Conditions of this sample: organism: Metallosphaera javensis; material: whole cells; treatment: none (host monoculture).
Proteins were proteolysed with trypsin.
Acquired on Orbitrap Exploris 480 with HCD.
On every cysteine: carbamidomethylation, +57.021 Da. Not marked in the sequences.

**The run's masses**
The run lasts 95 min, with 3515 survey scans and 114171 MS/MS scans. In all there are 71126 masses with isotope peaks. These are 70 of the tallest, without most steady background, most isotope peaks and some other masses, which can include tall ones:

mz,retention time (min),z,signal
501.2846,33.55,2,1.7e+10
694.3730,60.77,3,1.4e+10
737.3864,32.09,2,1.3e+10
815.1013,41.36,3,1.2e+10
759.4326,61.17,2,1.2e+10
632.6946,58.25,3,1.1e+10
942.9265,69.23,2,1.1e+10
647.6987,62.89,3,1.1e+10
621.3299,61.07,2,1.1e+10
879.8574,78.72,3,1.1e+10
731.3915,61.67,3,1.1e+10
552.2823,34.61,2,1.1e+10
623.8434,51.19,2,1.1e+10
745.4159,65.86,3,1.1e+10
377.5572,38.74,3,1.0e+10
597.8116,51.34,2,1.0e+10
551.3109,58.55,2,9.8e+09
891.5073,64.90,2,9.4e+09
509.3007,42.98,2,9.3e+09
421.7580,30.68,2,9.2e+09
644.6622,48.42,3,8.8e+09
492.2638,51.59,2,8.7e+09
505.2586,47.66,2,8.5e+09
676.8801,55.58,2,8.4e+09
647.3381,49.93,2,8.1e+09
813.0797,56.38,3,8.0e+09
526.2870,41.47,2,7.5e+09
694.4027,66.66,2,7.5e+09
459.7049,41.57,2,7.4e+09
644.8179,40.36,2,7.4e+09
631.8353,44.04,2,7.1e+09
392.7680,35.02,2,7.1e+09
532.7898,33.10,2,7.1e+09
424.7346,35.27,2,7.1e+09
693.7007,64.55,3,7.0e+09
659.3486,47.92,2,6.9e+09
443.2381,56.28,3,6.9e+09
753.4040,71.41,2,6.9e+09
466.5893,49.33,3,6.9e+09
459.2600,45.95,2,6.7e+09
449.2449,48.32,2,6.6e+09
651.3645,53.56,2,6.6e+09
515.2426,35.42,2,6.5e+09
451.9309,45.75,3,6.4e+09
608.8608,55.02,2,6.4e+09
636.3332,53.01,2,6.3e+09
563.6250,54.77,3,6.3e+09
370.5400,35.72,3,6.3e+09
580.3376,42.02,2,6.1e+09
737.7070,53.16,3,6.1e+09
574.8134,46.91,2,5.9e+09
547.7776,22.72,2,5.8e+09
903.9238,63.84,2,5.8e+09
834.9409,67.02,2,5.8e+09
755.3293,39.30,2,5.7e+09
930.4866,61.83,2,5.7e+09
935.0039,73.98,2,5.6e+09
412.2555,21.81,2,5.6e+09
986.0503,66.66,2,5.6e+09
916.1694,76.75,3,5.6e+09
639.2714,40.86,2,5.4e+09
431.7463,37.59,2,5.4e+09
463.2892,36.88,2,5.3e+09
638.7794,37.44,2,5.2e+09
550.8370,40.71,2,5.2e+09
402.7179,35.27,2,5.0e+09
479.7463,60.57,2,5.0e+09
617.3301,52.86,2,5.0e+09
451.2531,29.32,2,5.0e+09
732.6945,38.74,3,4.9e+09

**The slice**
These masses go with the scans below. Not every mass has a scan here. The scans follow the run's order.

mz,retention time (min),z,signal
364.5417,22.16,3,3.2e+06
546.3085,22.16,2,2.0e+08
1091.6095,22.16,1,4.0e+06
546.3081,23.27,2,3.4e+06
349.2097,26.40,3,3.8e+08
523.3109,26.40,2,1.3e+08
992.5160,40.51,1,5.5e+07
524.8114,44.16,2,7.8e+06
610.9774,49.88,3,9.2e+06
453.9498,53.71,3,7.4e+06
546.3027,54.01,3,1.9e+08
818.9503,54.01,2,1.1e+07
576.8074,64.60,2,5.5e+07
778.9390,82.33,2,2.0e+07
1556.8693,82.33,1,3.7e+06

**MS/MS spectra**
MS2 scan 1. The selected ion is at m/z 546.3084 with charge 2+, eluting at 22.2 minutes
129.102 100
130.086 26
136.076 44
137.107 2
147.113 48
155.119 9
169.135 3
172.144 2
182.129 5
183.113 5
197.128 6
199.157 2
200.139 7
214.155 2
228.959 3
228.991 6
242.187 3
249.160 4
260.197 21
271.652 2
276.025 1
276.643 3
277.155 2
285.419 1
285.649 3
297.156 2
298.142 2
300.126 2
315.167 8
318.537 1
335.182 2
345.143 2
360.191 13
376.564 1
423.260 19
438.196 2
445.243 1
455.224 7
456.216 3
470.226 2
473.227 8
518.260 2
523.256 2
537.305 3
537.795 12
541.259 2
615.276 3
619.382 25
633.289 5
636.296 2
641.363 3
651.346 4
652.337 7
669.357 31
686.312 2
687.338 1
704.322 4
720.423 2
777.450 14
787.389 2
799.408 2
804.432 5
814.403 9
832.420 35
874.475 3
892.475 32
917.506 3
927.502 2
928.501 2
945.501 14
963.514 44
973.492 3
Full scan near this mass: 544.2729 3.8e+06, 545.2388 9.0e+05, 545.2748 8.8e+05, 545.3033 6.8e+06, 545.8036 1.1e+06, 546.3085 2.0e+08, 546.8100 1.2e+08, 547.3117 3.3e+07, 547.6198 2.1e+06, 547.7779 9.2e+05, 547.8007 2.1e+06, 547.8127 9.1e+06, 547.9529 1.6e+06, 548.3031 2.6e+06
Ions assigned: y1-H2O (129.102); y1-NH3 (130.086); immonium Y (136.076); y1 (147.113); internal PV-CO (169.135); a2 (172.144); b2-H2O (182.129); b2-NH3 (183.113); internal PV (197.128); b2 (200.139); y2-H2O (242.187); internal YI-CO (249.160); y2 (260.197); b6-H2O 2+ (276.643); internal YI (277.155); b6 2+ (285.649); b3-H2O (297.156); b3-NH3 (298.142); b3 (315.167); b7 2+ (335.182); internal ADGT (345.143); internal PVY (360.191); y3 (423.260); b5-H2O (455.224); precursor-H2O 2+ (537.305); precursor-NH3 2+ (537.795); y5 (619.382); a7 (641.363); b7-H2O (651.346); b7 (669.357); y6 (720.423); y7 (777.450); b8-H2O (814.403); b8 (832.420); y8 (892.475); a9 (917.506); b9 (945.501); y9 (963.514)
Peptide call: KADGTPVYIK
Certainty: confident, 99%

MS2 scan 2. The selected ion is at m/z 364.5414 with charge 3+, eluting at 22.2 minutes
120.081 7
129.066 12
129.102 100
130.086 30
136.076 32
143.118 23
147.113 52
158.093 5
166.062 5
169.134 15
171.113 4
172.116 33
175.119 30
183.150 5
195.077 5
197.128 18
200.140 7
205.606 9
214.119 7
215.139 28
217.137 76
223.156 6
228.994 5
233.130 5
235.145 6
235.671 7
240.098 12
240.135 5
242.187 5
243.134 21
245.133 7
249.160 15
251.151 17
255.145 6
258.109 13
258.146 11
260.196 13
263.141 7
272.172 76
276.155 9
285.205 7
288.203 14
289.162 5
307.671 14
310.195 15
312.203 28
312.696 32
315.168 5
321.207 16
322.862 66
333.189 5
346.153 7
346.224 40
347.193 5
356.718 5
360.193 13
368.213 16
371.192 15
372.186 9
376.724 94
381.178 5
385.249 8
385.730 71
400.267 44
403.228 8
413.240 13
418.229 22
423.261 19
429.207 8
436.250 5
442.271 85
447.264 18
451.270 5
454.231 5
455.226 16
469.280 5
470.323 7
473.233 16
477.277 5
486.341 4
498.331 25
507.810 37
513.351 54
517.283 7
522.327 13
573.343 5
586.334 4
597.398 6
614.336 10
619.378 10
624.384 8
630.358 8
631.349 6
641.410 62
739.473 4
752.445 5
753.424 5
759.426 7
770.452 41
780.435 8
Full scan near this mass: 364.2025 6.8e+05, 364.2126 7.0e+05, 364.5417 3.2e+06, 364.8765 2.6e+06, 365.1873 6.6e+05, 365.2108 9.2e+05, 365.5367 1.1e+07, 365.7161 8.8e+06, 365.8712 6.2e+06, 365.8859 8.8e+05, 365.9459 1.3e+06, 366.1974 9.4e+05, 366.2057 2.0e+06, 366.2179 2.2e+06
Same neutral mass as scan 1, in a different charge state and at about the same time. Recurring here: that scan's b2, b3, y1, y2, y3 and y5.
Ions assigned: y1-H2O (129.102); y1-NH3 (130.086); immonium Y (136.076); y1 (147.113); b2 (200.140); y2-H2O (242.187); y2 (260.196); y5 2+ (310.195); b3 (315.168); b4 (372.186); y3 (423.261); b5-H2O (455.226); b5 (473.233); y4 (522.327); y5 (619.378); y7-H2O (759.426)
Peptide call: KADGTPVYIK
Certainty: fairly confident, 90%

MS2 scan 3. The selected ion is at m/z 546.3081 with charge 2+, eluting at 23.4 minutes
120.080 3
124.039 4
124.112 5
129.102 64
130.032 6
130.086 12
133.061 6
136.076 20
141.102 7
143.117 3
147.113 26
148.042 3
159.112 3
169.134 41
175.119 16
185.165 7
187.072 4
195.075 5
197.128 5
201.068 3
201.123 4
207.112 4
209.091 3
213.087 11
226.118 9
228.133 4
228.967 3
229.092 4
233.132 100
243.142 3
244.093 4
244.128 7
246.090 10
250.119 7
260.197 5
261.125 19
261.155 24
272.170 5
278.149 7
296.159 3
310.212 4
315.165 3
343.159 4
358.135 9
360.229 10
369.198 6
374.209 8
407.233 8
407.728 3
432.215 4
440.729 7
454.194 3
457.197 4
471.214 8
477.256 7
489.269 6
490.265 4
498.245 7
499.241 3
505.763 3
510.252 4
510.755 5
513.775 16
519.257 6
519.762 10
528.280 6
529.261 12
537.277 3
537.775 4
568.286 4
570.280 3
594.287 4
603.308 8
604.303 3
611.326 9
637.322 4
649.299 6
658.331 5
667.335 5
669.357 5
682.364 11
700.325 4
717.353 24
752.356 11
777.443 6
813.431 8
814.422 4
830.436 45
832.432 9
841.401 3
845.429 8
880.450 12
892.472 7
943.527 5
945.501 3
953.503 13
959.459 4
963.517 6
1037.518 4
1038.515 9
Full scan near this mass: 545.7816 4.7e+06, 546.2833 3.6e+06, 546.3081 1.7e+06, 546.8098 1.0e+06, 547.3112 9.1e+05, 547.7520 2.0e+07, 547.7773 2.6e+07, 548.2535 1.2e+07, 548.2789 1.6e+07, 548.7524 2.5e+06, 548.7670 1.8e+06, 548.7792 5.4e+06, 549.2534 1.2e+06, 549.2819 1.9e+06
The same precursor as scan 1. Recurring here: that scan's b7, b8, b9, y1, y2, y7, y8 and y9.
Ions assigned: y1-H2O (129.102); y1-NH3 (130.086); immonium Y (136.076); y1 (147.113); y2 (260.197); b3 (315.165); b6 (570.280); b7 (669.357); y7 (777.443); b8-H2O (814.422); b8 (832.432); y8 (892.472); b9 (945.501); y9 (963.517)
Peptide call: KADGTPVYIK
Certainty: fairly confident, 90%

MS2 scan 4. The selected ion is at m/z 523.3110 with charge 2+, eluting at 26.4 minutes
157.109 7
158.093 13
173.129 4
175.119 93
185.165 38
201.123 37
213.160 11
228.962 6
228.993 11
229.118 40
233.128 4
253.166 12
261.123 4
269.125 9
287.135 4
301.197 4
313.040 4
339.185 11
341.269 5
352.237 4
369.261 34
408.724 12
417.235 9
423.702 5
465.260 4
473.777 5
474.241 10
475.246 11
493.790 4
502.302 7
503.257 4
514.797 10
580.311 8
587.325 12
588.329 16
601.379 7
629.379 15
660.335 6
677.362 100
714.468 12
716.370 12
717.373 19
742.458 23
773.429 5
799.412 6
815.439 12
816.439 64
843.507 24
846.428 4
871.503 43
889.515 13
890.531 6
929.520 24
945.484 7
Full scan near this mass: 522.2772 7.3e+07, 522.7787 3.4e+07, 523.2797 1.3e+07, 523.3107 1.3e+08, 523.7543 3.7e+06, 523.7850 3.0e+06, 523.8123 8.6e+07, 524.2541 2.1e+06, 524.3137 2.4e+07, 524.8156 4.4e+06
Ions assigned: y1-H2O (157.109); y1-NH3 (158.093); y1 (175.119); a2 (185.165); b2 (213.160); internal PY-CO (233.128); internal PY (261.123); y2-NH3 (287.135); y5 2+ (339.185); a3 (341.269); b3-NH3 (352.237); b3 (369.261); y6-NH3 2+ (408.724); y6 2+ (417.235); y7-NH3 2+ (465.260); y7 2+ (473.777); precursor-NH3 2+ (514.797); y4 (580.311); a5 (601.379); b5 (629.379); y5-NH3 (660.335); y5 (677.362); a6 (714.468); b6 (742.458); y6-NH3 (816.439); a7 (843.507); b7 (871.503); y7-NH3 (929.520)
Peptide call: VLRPYLER
Certainty: confident, 99%
Probable co-eluting peptide: VEVEIANNR (2+), giving b2 (229.118); y4 (474.241); y5 (587.325); y6 (716.370); y7 (815.439)

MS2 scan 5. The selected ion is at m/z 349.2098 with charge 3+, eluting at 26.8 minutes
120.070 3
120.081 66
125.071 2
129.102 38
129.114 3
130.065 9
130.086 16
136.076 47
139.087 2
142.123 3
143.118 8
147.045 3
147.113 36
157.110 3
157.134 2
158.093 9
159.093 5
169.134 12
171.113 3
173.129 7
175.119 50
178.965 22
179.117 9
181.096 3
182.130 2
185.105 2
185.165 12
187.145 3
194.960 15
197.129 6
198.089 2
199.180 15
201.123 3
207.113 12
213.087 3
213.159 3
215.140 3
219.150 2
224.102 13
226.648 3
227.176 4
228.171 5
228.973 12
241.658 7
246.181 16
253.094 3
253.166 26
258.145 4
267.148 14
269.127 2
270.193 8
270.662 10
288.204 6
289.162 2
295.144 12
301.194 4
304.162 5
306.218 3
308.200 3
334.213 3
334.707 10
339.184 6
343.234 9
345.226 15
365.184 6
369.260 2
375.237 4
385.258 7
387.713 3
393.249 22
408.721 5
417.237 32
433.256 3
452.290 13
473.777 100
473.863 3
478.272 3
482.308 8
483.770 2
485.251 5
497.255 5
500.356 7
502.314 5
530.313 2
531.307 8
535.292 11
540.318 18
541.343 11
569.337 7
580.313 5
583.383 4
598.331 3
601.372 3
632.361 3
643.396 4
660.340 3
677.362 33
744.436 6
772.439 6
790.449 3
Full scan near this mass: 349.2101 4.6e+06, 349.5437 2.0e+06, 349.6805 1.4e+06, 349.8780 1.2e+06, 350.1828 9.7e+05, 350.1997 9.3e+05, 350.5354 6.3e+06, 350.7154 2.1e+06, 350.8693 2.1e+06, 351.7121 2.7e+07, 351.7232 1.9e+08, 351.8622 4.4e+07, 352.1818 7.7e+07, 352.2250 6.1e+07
The same neutral mass as scan 4, in a different charge state and at about the same time. Recurring here: that scan's b2, b3, y1, y4, y5, y5 2+, y6 2+ and y7 2+.
Ions assigned: immonium R (129.114); immonium Y (136.076); y1-H2O (157.110); y1-NH3 (158.093); y1 (175.119); a2 (185.165); b2 (213.159); y2 (304.162); y5 2+ (339.184); b3 (369.260); y6-NH3 2+ (408.721); y6 2+ (417.237); y7 2+ (473.777); y4 (580.313); y5-NH3 (660.340); y5 (677.362)
Peptide call: VLRPYLER
Certainty: confident, 99%

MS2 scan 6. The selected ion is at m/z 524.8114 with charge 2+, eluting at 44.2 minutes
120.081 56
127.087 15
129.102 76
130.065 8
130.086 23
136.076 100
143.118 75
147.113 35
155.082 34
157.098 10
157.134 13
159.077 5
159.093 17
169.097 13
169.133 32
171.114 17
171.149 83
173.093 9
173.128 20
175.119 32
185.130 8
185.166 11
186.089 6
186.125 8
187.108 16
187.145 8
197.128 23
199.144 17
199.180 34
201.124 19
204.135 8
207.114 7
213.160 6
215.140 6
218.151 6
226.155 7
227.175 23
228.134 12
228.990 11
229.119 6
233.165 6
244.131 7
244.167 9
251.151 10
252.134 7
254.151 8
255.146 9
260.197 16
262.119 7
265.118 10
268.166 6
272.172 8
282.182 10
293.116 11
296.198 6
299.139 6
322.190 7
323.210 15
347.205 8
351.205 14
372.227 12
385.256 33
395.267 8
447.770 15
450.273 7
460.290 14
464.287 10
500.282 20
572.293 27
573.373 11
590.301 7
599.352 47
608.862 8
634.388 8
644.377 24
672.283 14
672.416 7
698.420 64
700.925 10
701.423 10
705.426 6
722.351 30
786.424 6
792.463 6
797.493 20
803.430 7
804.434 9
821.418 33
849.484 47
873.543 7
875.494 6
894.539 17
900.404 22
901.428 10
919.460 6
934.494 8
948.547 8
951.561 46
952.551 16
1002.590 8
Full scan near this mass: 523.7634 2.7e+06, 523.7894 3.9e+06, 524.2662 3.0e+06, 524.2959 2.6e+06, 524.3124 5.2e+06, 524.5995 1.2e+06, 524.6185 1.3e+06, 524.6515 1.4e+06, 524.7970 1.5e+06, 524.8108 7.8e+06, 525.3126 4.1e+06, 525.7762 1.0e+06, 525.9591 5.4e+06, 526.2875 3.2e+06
Ions assigned: a2 (127.087); b2 (155.082); y1 (175.119); b3 (252.134); internal GPV (254.151); y2-NH3 (255.146); y2 (272.172); internal PVV (296.198); a4 (323.210); b4 (351.205); y3 (385.256); internal PVVV (395.267); y8 2+ (447.770); b5 (450.273); y4 (500.282); y5 (599.352); y6 (698.420); y7 (797.493); y8 (894.539); y9 (951.561)
Peptide call: PGPVVVDIPR
Certainty: confident, 99%

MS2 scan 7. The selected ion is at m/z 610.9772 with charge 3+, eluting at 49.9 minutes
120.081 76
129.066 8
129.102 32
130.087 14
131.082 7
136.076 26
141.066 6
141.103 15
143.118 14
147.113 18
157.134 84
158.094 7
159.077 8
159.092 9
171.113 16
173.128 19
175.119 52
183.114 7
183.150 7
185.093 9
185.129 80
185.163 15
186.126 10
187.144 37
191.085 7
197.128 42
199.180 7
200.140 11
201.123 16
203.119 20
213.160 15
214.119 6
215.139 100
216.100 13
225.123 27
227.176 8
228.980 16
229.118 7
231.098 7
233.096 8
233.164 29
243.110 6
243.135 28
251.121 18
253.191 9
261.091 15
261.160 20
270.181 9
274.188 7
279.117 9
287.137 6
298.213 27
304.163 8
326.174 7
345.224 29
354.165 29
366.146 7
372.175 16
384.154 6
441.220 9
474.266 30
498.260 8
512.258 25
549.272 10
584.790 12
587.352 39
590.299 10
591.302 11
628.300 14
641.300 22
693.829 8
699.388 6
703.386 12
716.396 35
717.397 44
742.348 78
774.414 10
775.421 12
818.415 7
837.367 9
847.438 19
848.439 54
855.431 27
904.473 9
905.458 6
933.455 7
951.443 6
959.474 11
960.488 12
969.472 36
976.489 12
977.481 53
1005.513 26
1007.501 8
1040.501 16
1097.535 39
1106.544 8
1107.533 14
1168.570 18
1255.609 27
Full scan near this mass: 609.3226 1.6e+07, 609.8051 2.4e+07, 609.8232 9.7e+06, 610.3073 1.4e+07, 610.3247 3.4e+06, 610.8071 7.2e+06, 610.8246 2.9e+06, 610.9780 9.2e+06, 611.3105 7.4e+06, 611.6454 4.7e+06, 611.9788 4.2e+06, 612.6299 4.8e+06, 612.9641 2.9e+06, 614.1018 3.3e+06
Ions assigned: immonium F (120.081); a2 (157.134); y1-NH3 (158.094); y1 (175.119); b2 (185.129); internal SAG (216.100); internal GAN (243.110); y2-NH3 (287.137); b3 (298.213); y2 (304.163); internal FMS (366.146); y3 (441.220); y4 (512.258); y10 2+ (549.272); y11 2+ (584.790); y12 2+ (628.300); y5 (641.300); y13 2+ (693.829); y6 (742.348); y7 (855.431); b10-NH3 (959.474); y8 (969.472); b10 (976.489); y9 (1040.501); y10 (1097.535); y11 (1168.570); y12 (1255.609)
Peptide call: ALLFMSAGANITEAHER
Certainty: confident, 99%

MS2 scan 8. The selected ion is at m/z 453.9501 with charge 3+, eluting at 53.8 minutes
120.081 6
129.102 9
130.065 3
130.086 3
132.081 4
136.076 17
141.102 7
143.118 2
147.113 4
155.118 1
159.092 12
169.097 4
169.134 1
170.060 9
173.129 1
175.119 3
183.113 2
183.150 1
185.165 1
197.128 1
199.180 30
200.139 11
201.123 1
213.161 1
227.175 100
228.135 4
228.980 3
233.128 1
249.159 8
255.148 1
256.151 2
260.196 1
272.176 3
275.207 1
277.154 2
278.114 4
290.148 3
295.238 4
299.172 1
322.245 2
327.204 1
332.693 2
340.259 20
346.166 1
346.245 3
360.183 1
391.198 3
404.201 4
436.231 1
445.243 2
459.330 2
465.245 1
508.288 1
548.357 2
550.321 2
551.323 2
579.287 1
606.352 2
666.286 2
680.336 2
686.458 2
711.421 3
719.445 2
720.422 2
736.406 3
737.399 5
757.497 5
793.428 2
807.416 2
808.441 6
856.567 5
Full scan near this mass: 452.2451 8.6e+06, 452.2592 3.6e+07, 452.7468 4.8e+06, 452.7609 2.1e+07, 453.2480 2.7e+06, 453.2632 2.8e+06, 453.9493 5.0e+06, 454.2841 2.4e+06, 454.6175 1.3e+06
Ions assigned: y1-H2O (129.102); y1-NH3 (130.086); immonium Y (136.076); y1 (147.113); a2 (249.159); y2 (275.207); b2 (277.154); y3 (346.245); b3 (391.198); y4 (459.330); y6 (686.458); y7 (757.497); y8 (856.567)
Peptide call: LYNIVANLIAKK
Certainty: fairly confident, 90%

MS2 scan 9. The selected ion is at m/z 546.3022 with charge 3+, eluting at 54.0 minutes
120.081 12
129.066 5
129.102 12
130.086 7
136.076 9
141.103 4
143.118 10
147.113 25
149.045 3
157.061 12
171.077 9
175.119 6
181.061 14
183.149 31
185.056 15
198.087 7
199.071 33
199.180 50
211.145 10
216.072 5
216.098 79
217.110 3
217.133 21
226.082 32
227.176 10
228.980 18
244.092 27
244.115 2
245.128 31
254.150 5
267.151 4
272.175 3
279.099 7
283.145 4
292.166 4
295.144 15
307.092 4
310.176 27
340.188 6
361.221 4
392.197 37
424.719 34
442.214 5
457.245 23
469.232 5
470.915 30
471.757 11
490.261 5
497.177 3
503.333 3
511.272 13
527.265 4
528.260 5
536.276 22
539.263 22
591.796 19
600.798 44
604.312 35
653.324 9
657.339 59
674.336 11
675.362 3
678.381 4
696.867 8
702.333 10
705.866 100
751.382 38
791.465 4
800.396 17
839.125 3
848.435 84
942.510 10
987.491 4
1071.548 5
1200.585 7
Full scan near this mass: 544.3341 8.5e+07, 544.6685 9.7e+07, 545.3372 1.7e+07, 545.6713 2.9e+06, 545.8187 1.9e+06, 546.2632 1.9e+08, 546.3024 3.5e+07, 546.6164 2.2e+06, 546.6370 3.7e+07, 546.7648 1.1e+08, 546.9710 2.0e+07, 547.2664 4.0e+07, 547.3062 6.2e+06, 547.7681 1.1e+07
Ions assigned: immonium F (120.081); immonium Y (136.076); y1 (175.119); a2 (199.180); b2 (227.176); y2-NH3 (245.128); internal PLE (340.188); y3 (361.221); internal PLEE (469.232); y11 3+ (470.915); y7 2+ (471.757); y4 (490.261); y8-H2O 2+ (527.265); y8 2+ (536.276); y9-H2O 2+ (591.796); y9 2+ (600.798); y5 (653.324); y10 2+ (657.339); y11-H2O 2+ (696.867); y11 2+ (705.866); y6 (800.396); y7 (942.510); y8 (1071.548); y9 (1200.585)
Peptide call: LLPLEEK(me)FYEVSR
Certainty: fairly confident, 90%

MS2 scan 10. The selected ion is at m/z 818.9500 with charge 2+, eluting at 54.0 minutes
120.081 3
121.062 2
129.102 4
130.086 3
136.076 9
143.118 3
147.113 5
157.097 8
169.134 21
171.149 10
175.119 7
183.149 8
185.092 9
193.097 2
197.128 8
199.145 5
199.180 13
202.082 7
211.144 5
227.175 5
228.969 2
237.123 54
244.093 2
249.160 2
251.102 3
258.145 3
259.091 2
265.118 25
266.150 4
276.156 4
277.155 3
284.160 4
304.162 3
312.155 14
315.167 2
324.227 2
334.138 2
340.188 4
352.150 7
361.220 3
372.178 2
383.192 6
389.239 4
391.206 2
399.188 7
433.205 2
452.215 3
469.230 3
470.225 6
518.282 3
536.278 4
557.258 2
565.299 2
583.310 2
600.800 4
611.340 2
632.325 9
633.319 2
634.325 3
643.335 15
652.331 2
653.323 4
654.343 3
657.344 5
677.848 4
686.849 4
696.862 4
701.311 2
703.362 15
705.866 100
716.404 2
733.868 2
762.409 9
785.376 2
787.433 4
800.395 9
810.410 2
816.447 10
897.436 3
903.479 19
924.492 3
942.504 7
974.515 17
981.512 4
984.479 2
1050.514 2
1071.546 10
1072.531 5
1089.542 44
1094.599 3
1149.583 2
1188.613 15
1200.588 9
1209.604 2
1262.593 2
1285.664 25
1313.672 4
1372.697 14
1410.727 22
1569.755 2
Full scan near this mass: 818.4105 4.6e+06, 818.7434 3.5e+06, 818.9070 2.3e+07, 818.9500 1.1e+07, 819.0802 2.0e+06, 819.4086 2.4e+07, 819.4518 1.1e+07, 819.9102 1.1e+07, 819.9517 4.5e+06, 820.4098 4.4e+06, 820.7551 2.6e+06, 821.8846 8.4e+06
Same neutral mass as scan 9, at another charge and at about the same time. The peaks in common include that scan's y6, y7, y8, y8 2+, y9, y9 2+, y10 2+ and y11 2+.
Ions assigned: immonium F (120.081); immonium Y (136.076); y1 (175.119); a2 (199.180); b2 (227.175); b3 (324.227); internal PLE (340.188); y3 (361.220); internal LEE (372.178); internal PLEE (469.230); y8 2+ (536.278); y9 2+ (600.800); internal PLEEK(me) (611.340); y5 (653.323); y10 2+ (657.344); y11-H2O 2+ (696.862); y11 2+ (705.866); y12 2+ (762.409); y6 (800.395); y7-H2O (924.492); y7 (942.504); y8 (1071.546); y9 (1200.588); y10 (1313.672); y11 (1410.727)
Peptide call: LLPLEEK(me)FYEVSR
Certainty: fairly confident, 90%

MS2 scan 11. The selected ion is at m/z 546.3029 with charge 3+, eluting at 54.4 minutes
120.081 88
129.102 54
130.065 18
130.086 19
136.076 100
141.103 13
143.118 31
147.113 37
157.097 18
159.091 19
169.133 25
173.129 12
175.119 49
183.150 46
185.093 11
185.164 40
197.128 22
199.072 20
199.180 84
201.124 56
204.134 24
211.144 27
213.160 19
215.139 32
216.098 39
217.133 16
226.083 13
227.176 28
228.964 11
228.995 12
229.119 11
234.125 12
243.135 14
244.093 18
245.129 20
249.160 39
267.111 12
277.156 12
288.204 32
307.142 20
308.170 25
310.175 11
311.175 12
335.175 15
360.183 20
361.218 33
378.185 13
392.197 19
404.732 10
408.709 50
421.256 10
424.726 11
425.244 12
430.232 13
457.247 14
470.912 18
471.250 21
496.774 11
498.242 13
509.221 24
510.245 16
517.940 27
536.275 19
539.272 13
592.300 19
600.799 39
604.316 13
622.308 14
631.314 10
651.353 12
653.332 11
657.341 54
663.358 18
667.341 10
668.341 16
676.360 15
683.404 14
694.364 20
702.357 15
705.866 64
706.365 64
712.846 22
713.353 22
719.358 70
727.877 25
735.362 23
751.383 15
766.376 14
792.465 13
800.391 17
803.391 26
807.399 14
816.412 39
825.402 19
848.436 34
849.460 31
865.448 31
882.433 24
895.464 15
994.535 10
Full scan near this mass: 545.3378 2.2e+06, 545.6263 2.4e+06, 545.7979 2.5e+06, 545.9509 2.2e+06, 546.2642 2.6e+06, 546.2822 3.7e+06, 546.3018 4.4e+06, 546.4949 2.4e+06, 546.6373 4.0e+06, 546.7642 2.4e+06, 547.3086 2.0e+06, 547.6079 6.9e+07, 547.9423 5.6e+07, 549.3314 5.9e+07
The same neutral mass as scan 10, at another charge and at about the same time. The peaks in common include that scan's y1, y3, y5, y6, y8 2+, y9 2+, y10 2+ and y11 2+.
Ions assigned: immonium F (120.081); immonium Y (136.076); y1 (175.119); a2 (199.180); b2 (227.176); y3 (361.218); y11 3+ (470.912); y11 3+ isotope (471.250); y8 2+ (536.275); y9 2+ (600.799); y5 (653.332); y10 2+ (657.341); y11 2+ (705.866); y11 2+ isotope (706.365); y6 (800.391)
Peptide call: LLPLEEK(me)FYEVSR
Certainty: leaning, 65%
Other possibilities: LLPLEE(me)KFYEVSR, doubtful, 20%
Positional isomers that this scan does not fully resolve.

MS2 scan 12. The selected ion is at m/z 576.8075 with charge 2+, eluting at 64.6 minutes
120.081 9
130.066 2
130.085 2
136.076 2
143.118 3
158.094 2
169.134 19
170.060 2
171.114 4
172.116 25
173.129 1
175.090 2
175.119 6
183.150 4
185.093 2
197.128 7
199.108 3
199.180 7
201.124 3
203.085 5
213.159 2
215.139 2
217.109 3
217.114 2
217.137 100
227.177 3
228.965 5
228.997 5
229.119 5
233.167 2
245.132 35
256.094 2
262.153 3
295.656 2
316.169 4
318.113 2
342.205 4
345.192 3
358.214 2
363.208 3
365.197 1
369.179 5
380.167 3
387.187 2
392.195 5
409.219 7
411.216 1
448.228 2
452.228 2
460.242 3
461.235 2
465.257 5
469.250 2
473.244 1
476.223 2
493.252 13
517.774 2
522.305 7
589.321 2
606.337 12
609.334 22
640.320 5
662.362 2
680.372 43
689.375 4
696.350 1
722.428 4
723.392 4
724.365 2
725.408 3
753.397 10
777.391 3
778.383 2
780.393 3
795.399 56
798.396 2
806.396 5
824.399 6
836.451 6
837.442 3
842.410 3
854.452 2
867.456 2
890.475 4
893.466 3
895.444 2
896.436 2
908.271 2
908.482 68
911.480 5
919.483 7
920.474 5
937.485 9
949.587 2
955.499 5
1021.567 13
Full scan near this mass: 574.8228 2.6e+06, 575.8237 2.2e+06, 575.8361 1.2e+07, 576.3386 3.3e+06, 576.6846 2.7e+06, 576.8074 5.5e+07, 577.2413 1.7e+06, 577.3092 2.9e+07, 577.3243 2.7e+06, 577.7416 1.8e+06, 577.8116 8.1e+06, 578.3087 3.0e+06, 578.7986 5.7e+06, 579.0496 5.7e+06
Ions assigned: immonium F (120.081); y1-NH3 (158.094); internal SI-CO (173.129); y1 (175.119); internal IL-CO (199.180); internal SI (201.124); a2 (217.137); internal IL (227.177); internal LD (229.119); b2 (245.132); y2 (262.153); internal ILD (342.205); b3 (358.214); internal LDAS (387.187); y3-NH3 (392.195); y3 (409.219); b4 (473.244); y4 (522.305); y5 (609.334); y6-H2O (662.362); y6 (680.372); y7-H2O (777.391); y7 (795.399); y8-H2O (890.475); y8 (908.482); y9 (1021.567)
Peptide call: MILDASIFSR
Certainty: confident, 99%

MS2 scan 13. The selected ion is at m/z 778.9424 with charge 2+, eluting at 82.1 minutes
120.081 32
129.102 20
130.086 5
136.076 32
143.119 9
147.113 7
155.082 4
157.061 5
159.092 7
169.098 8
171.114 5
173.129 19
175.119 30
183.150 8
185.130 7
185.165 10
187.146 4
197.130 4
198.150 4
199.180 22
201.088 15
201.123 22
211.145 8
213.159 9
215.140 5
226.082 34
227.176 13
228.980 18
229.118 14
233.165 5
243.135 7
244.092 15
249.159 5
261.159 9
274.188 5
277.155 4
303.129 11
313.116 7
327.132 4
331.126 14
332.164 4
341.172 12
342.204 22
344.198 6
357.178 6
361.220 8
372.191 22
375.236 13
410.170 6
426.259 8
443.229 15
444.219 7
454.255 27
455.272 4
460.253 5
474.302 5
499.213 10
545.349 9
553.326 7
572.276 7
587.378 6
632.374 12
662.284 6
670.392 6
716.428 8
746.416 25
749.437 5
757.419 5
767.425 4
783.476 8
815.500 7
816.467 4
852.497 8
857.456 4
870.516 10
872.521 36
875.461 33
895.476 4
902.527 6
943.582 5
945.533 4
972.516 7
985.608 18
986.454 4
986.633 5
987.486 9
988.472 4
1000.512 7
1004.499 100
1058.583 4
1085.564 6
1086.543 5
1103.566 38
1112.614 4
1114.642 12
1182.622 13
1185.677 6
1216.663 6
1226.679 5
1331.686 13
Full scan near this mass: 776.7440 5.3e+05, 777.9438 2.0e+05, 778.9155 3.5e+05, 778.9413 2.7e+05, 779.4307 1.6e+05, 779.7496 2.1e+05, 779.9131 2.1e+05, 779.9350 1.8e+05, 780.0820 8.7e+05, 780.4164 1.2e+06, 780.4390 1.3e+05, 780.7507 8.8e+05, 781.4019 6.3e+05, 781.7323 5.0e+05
Ions assigned: immonium F (120.081); y1 (175.119); y2 (274.188); a3 (344.198); y3 (361.220); b3 (372.191); b4 (443.229); y4 (474.302); b5 (572.276); y5 (587.378); y6 (716.428); y7 (815.500); y8 (872.521); y9 (985.608); y10 (1114.642); y11 (1185.677)
Peptide call: (pyro)-QFLAELGVELISVR
Certainty: fairly confident, 90%

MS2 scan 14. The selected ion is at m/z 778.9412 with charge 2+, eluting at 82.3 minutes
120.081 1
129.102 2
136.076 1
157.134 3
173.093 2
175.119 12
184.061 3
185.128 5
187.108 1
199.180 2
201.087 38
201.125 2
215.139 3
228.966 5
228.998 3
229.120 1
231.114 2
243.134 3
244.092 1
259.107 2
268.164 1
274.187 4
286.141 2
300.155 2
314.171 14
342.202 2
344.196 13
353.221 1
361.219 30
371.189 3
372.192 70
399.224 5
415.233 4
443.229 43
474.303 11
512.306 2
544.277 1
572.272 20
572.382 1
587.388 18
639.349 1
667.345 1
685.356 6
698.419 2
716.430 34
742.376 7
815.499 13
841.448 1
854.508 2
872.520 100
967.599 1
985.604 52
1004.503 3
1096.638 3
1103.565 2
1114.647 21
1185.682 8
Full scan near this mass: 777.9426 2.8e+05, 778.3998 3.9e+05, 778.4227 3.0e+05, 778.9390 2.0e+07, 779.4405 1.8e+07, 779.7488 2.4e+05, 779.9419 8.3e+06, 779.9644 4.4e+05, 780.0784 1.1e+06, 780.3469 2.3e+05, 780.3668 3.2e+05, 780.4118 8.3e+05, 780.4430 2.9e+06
The same precursor as scan 13 and at about the same time. The peaks in common include that scan's y4, y5, y6, y7, y8, y9, y10 and y11.
Ions assigned: immonium F (120.081); internal LA-CO (157.134); internal AE-CO (173.093); y1 (175.119); internal LA (185.128); internal SV (187.108); internal AE (201.087); internal IS (201.125); internal EL-CO (215.139); internal VE (229.120); a2 (231.114); internal EL (243.134); b2 (259.107); y2 (274.187); internal GVE (286.141); internal ELG (300.155); internal LAE (314.171); internal VEL (342.202); a3 (344.196); y3 (361.219); b3 (372.192); internal ELGV (399.224); a4 (415.233); b4 (443.229); y4 (474.303); a5 (544.277); b5 (572.272); y5 (587.388); b6-H2O (667.345); b6 (685.356); y6-H2O (698.419); y6 (716.430); b7 (742.376); y7 (815.499); b8 (841.448); y8-H2O (854.508); y8 (872.520); y9-H2O (967.599); y9 (985.604); y10-H2O (1096.638); y10 (1114.647); y11 (1185.682)
Peptide call: (pyro)-QFLAELGVELISVR
Certainty: confident, 99%

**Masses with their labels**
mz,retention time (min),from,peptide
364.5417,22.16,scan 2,KADGTPVYIK
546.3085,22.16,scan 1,KADGTPVYIK
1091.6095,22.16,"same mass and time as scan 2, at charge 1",KADGTPVYIK
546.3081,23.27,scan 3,KADGTPVYIK
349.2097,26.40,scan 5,VLRPYLER
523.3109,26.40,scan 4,VLRPYLER
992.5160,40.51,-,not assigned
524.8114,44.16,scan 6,PGPVVVDIPR
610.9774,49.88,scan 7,ALLFMSAGANITEAHER
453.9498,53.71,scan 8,LYNIVANLIAKK
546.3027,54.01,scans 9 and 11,LLPLEEK(me)FYEVSR
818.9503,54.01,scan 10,LLPLEEK(me)FYEVSR
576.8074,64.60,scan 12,MILDASIFSR
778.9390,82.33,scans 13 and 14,(pyro)-QFLAELGVELISVR
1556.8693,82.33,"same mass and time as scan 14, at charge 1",(pyro)-QFLAELGVELISVR